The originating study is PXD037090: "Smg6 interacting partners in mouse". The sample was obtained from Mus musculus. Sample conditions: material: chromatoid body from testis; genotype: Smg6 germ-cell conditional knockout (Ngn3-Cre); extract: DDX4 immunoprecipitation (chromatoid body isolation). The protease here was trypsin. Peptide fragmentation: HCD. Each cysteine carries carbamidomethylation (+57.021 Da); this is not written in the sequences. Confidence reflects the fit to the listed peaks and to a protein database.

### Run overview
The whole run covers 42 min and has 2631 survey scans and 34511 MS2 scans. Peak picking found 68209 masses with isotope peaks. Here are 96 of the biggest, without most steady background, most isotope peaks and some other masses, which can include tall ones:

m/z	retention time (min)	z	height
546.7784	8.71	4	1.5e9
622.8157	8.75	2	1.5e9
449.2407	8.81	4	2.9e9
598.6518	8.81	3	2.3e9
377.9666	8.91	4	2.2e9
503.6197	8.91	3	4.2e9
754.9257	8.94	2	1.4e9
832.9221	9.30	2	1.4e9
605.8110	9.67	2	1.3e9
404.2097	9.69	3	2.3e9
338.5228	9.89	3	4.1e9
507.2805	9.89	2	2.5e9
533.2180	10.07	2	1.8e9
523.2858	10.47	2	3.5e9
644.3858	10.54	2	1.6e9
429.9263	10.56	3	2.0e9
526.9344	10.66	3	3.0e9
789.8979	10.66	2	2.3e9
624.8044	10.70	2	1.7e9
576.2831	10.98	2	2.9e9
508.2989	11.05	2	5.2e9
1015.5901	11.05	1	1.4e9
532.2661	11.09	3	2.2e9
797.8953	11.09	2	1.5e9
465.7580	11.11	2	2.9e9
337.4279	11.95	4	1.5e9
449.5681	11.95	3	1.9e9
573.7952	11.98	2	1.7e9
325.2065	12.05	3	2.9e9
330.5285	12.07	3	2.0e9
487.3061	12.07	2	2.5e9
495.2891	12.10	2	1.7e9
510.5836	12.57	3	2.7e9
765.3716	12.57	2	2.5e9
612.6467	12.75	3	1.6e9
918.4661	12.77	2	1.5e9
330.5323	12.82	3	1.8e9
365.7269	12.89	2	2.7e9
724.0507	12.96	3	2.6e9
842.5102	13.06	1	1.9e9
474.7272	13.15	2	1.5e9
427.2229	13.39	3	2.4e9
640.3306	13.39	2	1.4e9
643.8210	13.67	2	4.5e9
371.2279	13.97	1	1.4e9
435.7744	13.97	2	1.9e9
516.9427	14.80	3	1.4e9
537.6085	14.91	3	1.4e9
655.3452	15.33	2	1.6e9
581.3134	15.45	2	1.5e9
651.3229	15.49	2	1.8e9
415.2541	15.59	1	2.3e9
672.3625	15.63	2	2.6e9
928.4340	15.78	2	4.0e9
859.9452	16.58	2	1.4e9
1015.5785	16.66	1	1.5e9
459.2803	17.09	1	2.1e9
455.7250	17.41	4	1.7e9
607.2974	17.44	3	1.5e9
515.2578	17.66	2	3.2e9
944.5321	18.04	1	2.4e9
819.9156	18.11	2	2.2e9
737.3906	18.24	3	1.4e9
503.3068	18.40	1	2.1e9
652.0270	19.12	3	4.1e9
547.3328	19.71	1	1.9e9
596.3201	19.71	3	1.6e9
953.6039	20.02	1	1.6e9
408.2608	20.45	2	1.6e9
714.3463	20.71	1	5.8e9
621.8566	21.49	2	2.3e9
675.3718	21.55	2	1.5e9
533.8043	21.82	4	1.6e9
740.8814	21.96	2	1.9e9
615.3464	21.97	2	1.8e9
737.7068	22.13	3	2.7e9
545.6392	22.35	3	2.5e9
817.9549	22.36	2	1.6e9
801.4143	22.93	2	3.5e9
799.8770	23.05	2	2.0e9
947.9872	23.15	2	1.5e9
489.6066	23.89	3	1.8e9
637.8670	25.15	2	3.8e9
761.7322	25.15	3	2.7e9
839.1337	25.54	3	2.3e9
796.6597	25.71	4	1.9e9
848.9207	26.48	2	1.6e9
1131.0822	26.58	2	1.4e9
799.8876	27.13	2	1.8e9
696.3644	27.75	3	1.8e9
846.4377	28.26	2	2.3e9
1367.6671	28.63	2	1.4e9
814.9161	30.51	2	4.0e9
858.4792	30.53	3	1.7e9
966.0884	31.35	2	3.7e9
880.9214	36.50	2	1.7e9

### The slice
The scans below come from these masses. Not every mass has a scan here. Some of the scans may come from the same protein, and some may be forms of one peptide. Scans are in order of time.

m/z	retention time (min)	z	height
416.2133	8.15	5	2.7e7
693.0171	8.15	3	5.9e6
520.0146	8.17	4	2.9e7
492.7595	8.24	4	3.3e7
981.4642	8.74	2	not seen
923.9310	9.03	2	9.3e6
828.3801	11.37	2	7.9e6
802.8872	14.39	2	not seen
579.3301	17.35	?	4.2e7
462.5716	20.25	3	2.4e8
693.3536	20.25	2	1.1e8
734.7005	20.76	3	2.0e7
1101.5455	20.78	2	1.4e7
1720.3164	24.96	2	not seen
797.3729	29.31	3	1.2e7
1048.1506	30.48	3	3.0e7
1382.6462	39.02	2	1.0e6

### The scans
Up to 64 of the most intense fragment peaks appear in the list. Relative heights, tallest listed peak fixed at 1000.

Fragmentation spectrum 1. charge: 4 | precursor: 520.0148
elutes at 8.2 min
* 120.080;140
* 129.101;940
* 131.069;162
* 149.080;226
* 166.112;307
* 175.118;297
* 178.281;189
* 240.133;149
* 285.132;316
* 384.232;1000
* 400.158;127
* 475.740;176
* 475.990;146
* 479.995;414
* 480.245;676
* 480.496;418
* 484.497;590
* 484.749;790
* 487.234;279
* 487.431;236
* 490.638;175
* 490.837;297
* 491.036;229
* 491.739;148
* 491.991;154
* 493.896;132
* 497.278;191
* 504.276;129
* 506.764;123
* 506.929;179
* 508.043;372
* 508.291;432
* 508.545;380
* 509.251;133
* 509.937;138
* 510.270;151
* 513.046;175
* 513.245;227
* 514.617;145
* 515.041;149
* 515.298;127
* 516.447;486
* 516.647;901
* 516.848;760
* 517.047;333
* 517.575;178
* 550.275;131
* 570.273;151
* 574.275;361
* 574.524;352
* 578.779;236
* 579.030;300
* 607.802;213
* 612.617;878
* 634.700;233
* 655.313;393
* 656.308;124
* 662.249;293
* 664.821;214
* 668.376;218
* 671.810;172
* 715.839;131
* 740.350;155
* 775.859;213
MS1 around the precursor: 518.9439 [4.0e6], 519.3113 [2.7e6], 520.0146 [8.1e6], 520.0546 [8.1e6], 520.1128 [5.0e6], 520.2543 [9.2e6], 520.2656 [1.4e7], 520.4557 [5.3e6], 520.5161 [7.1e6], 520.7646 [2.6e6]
Fragment matches: y1+ = 175.118; y17++++ = 491.739; y17++++ M+1 = 491.991; y12+++ = 493.896; y13+++ = 517.575; y15+++ = 574.275; y16+++ = 612.617; y17+++ = 655.313; y11++ = 671.810; y13++ = 775.859
ID: LKDAVAHCHEADRNTALR (confidence 90%)
From: E3 SUMO-protein ligase RanBP2 (Ranbp2, Q9ERU9)

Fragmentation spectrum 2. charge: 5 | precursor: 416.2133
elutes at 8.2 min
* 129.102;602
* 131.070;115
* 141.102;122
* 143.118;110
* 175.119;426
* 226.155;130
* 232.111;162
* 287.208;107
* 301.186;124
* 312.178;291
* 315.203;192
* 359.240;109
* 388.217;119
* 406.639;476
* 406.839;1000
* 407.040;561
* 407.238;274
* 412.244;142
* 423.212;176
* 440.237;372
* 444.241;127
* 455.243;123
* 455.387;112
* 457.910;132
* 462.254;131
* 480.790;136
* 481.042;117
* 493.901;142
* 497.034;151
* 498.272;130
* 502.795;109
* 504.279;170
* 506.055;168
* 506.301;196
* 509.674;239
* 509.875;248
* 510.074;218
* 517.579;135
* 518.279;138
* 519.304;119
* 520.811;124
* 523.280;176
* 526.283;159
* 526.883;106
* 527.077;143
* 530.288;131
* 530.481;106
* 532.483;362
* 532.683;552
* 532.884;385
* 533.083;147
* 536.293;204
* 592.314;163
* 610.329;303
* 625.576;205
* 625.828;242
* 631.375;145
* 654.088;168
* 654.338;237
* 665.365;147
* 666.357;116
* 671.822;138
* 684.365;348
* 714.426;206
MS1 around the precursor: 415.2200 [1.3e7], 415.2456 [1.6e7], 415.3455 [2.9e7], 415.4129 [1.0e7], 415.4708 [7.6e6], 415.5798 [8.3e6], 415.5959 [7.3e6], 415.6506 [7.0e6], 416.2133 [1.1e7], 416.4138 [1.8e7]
The same neutral mass as scan 1, in a different charge state and at about the same time. The peaks in common include that scan's y1+, y11++, y12+++ and y13+++.
Fragment matches: y1+ = 175.119; y3+ = 359.240; y12+++ = 493.901; y13+++ = 517.579; y9++ = 523.280; y11++ = 671.822
ID: LKDAVAHCHEADRNTALR (confidence 90%)
From: E3 SUMO-protein ligase RanBP2 (Ranbp2, Q9ERU9)

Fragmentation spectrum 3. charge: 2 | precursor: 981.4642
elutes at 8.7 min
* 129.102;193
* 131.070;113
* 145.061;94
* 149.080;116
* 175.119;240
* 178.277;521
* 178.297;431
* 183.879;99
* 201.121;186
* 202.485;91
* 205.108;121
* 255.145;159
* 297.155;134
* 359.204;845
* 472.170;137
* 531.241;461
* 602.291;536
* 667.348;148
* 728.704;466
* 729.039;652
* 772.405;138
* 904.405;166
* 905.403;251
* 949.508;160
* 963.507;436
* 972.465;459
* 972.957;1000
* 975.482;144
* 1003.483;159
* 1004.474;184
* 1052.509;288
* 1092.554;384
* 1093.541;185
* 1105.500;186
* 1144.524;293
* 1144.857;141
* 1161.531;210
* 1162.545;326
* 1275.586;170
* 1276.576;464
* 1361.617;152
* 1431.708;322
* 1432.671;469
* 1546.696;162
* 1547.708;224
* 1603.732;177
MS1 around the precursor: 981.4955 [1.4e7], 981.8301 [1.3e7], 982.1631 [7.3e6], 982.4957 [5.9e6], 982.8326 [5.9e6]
Fragment matches: y1+ = 175.119; y2-NH3+ = 255.145; y3+ = 359.204; y6+ = 602.291; y9+ = 905.403; precursor-H2O++ = 972.465; precursor-NH3++ = 972.957; y10+ = 1004.474; y11+ = 1105.500; y12-H2O+ = 1144.524; y12+ = 1162.545; y13+ = 1276.576; y15+ = 1432.671; y16+ = 1546.696; y16+ M+1 = 1547.708; b17+ = 1603.732
ID: KGTENGVNGTVTSN[Deamidated]GADSPR (confidence 95%)
From: Translocating chain-associated membrane protein 1 (Tram1, Q91V04)

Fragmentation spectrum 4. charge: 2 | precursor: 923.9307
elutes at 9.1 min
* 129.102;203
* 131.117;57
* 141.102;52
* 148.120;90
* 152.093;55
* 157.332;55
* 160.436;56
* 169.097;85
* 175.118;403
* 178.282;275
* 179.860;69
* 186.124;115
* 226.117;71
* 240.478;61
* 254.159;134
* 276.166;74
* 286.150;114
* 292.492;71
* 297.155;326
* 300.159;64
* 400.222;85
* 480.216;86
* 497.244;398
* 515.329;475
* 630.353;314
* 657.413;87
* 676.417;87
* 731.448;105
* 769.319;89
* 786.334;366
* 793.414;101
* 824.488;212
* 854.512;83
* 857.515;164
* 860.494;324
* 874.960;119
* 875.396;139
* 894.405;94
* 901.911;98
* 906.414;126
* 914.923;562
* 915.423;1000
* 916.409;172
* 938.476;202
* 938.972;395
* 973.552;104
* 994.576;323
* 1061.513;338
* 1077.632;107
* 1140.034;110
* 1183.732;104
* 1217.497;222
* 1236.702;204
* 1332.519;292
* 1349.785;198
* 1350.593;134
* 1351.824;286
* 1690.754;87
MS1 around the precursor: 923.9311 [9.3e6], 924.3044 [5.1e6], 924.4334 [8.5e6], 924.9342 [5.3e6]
Fragment matches: y1+ = 175.118; internal-PQ = 226.117; b2+ = 254.159; y2-NH3+ = 286.150; b4-NH3+ = 480.216; b4+ = 497.244; y4+ = 515.329; y5+ = 630.353; b7+ = 786.334; precursor-H2O++ = 914.923; precursor-NH3++ = 915.423; y9+ = 1061.513; b11+ = 1217.497; b12+ = 1332.519; y12+ = 1350.593; y15+ = 1690.754
ID: RPQDSSDTQSDDVIQR (confidence 90%)
From: Predicted gene 1140 (Gm14692, A2BH01)

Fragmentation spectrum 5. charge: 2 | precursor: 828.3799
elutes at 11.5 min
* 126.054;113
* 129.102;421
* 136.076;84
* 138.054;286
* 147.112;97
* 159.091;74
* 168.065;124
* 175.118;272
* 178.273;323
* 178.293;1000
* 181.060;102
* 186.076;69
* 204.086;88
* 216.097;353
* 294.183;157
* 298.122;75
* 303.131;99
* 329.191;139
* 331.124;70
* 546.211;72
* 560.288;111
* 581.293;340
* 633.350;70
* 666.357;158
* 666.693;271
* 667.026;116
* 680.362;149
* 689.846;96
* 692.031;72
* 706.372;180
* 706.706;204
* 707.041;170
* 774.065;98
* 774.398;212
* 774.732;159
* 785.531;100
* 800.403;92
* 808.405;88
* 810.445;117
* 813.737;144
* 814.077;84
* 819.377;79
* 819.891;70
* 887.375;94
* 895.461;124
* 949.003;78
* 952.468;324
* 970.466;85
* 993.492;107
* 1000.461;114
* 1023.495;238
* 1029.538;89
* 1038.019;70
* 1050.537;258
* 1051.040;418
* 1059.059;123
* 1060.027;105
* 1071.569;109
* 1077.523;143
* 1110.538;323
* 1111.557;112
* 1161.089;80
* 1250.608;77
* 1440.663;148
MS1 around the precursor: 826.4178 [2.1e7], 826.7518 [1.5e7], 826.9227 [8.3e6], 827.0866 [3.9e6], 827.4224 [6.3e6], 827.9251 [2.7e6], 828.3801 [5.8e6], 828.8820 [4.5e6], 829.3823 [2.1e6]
Fragment matches: y1-H2O+ = 129.102; y1+ = 147.112; b2+ = 216.097; y2+ = 294.183; b3+ = 303.131; internal-SNE = 331.124; b5+ = 546.211; y5+ = 581.293; y6+ = 680.362; y7+ = 808.405; precursor-H2O++ = 819.377; y8+ = 895.461; y9+ = 952.468; y10+ = 1023.495; y11+ = 1110.538; y14+ = 1440.663
ID: SQSNESAGSQVGTEFK (confidence 99%)
From: E3 SUMO-protein ligase RanBP2 (Ranbp2, Q9ERU9)

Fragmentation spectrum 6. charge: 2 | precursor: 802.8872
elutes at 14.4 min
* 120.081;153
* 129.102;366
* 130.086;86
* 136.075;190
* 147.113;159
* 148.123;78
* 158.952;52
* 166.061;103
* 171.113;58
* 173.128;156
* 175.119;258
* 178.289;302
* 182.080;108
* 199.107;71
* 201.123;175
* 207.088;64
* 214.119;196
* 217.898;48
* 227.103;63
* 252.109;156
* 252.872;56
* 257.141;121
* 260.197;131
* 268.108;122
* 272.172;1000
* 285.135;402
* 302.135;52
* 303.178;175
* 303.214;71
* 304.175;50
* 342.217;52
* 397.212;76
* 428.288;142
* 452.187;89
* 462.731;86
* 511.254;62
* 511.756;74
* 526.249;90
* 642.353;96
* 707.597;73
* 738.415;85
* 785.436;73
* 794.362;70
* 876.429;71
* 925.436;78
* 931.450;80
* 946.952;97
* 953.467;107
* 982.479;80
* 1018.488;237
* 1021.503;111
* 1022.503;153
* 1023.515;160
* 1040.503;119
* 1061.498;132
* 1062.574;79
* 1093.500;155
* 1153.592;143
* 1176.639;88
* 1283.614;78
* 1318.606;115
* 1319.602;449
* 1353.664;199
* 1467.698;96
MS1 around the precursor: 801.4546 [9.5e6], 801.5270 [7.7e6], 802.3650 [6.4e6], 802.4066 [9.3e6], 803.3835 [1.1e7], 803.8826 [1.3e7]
Fragment matches: immonium Y = 136.075; y1+ = 175.119; b2+ = 252.109; y3-NH3+ = 342.217; b4+ = 452.187; y9-H2O++ = 511.756; precursor-NH3++ = 794.362; y8+ = 953.467; y9-H2O+ = 1022.503; y9-H2O+ M+1 = 1023.515; y9+ = 1040.503; y10+ = 1153.592; y12+ = 1353.664; y13+ = 1467.698
ID: HNAELSSYESQIAR (confidence 90%)
From: Coiled-coil domain-containing protein 171 (Ccdc171, E9Q1U1)

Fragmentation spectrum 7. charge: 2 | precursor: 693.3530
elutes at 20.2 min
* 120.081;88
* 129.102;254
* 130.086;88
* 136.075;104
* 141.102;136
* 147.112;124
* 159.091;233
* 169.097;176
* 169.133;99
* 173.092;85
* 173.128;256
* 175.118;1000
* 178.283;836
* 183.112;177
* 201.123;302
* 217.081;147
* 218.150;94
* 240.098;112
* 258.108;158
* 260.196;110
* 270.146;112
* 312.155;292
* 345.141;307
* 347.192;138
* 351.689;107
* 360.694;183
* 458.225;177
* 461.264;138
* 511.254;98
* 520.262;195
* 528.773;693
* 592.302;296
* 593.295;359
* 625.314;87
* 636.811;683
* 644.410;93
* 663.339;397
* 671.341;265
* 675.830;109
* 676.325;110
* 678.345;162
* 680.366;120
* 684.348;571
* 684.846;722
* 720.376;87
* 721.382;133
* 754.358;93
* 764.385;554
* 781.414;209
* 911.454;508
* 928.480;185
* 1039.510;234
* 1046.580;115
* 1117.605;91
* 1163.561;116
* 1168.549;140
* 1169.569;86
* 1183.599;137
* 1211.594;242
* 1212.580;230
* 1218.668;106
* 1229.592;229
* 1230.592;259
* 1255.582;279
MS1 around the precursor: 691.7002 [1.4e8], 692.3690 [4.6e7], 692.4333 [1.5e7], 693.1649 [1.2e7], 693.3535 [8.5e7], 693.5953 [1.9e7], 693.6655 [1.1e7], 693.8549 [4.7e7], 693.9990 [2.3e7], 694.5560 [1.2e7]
Fragment matches: immonium F = 120.081; internal-TA = 173.092; a2+ = 173.128; y1+ = 175.118; b2-H2O+ = 183.112; b2+ = 201.123; internal-SE = 217.081; internal-EQ-H2O = 240.098; internal-EQ = 258.108; b3-H2O+ = 312.155; internal-SEQ = 345.141; b4+ = 458.225; y3-NH3+ = 461.264; y8-NH3++ = 520.262; y8++ = 528.773; y4-NH3+ = 592.302; y9++ = 593.295; y10++ = 636.811; y5-NH3+ = 663.339; y5+ = 680.366; precursor-H2O++ = 684.348; precursor-NH3++ = 684.846; y6-NH3+ = 764.385; y6+ = 781.414; y7-NH3+ = 911.454; y7+ = 928.480; y8-NH3+ = 1039.510; y9-NH3+ = 1168.549; a10+ = 1183.599; b10+ = 1211.594; y10-NH3+ = 1255.582
ID: ISEQFTAMFRR (confidence 99%)
From: Tubulin beta-4B chain (Tubb4b, P68372) (or a close relative)

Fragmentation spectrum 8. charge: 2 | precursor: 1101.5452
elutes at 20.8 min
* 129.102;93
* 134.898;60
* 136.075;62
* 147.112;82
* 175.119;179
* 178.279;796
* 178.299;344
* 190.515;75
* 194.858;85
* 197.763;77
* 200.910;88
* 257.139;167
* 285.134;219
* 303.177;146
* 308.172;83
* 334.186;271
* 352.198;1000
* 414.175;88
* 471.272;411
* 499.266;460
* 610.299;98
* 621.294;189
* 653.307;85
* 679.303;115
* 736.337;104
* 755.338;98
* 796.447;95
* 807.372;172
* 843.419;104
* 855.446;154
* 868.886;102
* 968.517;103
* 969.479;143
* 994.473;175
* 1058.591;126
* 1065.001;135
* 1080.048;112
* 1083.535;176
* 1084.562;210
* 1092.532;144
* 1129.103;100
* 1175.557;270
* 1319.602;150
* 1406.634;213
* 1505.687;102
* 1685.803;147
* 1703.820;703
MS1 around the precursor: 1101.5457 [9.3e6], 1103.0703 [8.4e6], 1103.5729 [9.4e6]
Fragment matches: y1-H2O+ = 129.102; y1+ = 147.112; internal-HF-CO = 257.139; internal-HF = 285.134; b3-H2O+ = 334.186; b3+ = 352.198; a4+ = 471.272; b4+ = 499.266; y5+ = 621.294; y6+ = 736.337; b7+ = 796.447; y7+ = 807.372; y17-H2O++ = 843.419; y19++ = 994.473; precursor-H2O++ = 1092.532; y11+ = 1175.557; y13+ = 1319.602; y14+ = 1406.634; y17-H2O+ = 1685.803; y17+ = 1703.820
ID: LTHFPTVSGSPASLADSMQQK (confidence 99%)
From: Histocompatibility 13 (H13, A3KGR9)

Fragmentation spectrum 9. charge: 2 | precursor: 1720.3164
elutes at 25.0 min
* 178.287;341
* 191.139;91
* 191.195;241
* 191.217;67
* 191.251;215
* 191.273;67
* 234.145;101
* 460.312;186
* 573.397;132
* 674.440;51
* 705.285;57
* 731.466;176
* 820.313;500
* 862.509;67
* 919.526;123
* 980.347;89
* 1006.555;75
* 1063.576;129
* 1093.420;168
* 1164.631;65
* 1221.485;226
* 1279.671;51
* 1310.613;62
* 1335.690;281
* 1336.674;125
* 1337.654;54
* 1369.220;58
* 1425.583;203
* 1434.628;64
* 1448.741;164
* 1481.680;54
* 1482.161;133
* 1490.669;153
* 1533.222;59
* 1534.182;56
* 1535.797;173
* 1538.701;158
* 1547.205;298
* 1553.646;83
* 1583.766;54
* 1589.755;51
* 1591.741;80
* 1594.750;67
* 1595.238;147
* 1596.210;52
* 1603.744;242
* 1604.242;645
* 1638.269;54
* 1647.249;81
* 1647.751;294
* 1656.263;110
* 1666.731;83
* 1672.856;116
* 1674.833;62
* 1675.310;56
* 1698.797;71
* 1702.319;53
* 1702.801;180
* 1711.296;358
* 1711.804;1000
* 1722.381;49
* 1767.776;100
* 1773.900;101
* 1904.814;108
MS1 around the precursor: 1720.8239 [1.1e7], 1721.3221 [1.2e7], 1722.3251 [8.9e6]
Fragment matches: y2+ = 234.145; y4+ = 460.312; y5+ = 573.397; y6+ = 674.440; b6+ = 705.285; y7+ = 731.466; b7+ = 820.313; y8+ = 862.509; y9+ = 919.526; b8+ = 980.347; y10+ = 1006.555; y11+ = 1063.576; b9+ = 1093.420; y12+ = 1164.631; b10+ = 1221.485; y15+ = 1335.690; b12+ = 1425.583; b29-H2O++ = 1481.680; b29-NH3++ = 1482.161; b29++ = 1490.669; y17+ = 1535.797; b30-NH3++ = 1538.701; b30++ = 1547.205; b13+ = 1553.646; y31++ = 1591.741; b31-H2O++ = 1594.750; b31-NH3++ = 1595.238; b31++ = 1603.744; b31++ M+1 = 1604.242; b32-H2O++ = 1638.269; b32++ = 1647.249; y32-NH3++ = 1647.751; y32++ = 1656.263; b14+ = 1666.731; y18+ = 1672.856; precursor-H2O++ = 1711.296; precursor-NH3++ = 1711.804; b15+ = 1767.776; y19+ = 1773.900; b16+ = 1904.814
ID: KEAESCDCLQGFQLTHSLGGGTGSGMGTLLISK (confidence 99%)
From: Tubulin beta-4B chain (Tubb4b, P68372) (or a close relative)

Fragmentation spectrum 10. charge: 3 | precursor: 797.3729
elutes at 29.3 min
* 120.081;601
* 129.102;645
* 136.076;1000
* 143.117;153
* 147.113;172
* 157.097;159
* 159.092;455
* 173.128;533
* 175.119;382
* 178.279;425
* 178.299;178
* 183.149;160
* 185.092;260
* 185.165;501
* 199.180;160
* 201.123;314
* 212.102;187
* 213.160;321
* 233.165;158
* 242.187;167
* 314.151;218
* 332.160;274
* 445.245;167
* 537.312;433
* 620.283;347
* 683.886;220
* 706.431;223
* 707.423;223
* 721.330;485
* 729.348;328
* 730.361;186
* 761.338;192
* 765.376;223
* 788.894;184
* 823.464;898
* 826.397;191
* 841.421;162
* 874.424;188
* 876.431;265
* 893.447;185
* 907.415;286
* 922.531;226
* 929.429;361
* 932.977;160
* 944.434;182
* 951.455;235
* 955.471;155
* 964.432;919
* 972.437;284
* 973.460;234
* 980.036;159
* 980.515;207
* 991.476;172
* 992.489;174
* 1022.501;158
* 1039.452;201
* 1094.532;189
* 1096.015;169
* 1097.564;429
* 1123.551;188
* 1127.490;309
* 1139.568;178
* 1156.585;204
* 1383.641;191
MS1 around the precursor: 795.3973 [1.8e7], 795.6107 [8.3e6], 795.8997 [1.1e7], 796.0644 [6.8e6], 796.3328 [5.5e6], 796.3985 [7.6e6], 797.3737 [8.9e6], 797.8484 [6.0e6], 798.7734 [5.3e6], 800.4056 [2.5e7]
Fragment matches: nothing assigned
ID: no confident match

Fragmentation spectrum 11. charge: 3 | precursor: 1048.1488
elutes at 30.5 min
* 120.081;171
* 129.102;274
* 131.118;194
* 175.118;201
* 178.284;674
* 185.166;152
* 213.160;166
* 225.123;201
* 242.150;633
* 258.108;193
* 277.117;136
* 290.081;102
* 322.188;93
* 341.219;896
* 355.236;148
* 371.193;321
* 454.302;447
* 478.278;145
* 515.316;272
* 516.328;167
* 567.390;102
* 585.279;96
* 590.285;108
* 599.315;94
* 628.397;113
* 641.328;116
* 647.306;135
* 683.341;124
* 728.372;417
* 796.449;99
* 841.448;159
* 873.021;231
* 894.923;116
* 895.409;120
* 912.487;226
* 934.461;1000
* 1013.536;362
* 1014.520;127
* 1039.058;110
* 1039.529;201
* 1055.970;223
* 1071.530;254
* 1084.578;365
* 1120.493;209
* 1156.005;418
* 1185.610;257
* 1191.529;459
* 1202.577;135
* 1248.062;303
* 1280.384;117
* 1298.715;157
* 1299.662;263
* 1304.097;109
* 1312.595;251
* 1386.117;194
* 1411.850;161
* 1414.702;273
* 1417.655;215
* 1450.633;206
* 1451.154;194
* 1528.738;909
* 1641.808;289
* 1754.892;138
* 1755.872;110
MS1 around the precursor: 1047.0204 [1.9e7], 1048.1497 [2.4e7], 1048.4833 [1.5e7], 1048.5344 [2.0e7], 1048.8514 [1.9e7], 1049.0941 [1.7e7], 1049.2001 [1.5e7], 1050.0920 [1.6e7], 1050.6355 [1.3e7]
Fragment matches: immonium F = 120.081; y1+ = 175.118; b2-NH3+ = 225.123; b2+ = 242.150; b3+ = 371.193; b5+ = 647.306; y7+ = 934.461; y16++ = 1055.970; y8+ = 1071.530; y17++ = 1120.493; y18++ = 1156.005; b10+ = 1191.529; y9+ = 1202.577; y20++ = 1248.062; y21-NH3++ = 1304.097; y21++ = 1312.595; y22++ = 1386.117; y11+ = 1417.655; y23++ = 1450.633
ID: LQEFELAAECYEQLSQMHPELEQYR at M+1 (confidence 99%)
From: Intraflagellar transport protein 70B (Ift70b, Q9CY00) (or a close relative)

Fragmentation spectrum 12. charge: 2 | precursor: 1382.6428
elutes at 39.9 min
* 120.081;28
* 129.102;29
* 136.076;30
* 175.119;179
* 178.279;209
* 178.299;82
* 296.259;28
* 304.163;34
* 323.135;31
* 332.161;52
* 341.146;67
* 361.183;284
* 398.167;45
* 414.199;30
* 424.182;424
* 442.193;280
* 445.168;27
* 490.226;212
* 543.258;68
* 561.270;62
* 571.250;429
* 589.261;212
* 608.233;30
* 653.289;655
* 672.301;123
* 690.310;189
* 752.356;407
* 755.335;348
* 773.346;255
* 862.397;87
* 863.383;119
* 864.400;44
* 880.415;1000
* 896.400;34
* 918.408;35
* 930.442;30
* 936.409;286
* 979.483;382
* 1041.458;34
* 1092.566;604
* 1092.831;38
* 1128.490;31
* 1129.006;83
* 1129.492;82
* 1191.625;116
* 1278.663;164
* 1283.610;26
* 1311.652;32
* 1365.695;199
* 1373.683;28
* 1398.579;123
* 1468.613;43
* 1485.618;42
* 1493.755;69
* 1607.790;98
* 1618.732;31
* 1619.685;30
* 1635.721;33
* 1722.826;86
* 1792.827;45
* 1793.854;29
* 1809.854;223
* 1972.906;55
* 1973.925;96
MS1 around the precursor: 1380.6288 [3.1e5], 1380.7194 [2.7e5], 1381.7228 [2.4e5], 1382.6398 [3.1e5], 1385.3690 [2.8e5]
Fragment matches: immonium F = 120.081; immonium Y = 136.076; y1+ = 175.119; b16-H2O+ = 1973.925
ID: LKTWCMYFESSDLSRSGAGQEVGR (confidence 25%) / SPAKLNQSGASVGTDEESDVTQEEER at M+1 (confidence 20%) / PSAKLNQSGASVGTDEESDVTQEEER at M+1 (confidence 5%) / something else (confidence 50%)

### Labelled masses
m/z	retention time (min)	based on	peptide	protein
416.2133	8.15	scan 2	LKDAVAHCHEADRNTALR	Ranbp2
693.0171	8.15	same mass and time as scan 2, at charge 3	LKDAVAHCHEADRNTALR	Ranbp2
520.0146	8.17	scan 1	LKDAVAHCHEADRNTALR	Ranbp2
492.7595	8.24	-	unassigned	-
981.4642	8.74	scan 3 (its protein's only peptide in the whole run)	KGTENGVNGTVTSN[Deamidated]GADSPR	Tram1 (rests on one peptide)
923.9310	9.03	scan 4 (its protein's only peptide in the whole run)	RPQDSSDTQSDDVIQR	Predicted gene 1140 (A2BH01) (rests on one peptide)
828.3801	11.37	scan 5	SQSNESAGSQVGTEFK	Ranbp2
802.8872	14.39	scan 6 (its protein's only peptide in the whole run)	HNAELSSYESQIAR	Ccdc171 (rests on one peptide)
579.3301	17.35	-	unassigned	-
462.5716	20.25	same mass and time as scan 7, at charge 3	ISEQFTAMFRR	Tubb4b (or a close relative)
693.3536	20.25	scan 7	ISEQFTAMFRR	Tubb4b (or a close relative)
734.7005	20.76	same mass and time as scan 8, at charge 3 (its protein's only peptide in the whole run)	LTHFPTVSGSPASLADSMQQK	H13 (rests on one peptide)
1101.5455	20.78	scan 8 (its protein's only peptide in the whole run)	LTHFPTVSGSPASLADSMQQK	H13 (rests on one peptide)
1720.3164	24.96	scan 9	KEAESCDCLQGFQLTHSLGGGTGSGMGTLLISK	Tubb4b (or a close relative)
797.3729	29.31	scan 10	unassigned	-
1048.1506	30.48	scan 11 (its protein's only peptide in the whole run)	LQEFELAAECYEQLSQMHPELEQYR at M+1	Ift70b (or a close relative) (rests on one peptide)
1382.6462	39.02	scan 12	LKTWCMYFESSDLSRSGAGQEVGR (only a guess)	-

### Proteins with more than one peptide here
- Scans 1, 2 and 5: 2 peptides of E3 SUMO-protein ligase RanBP2 (Ranbp2, Q9ERU9). These scans cover residues 181-198 and 1662-1677 of its 3053 residues.
- Scans 7 and 9: 2 peptides of Tubulin beta-4B chain (Tubb4b, P68372). These scans cover residues 122-154 and 381-391 of its 445 residues. Each could also come from a close relative.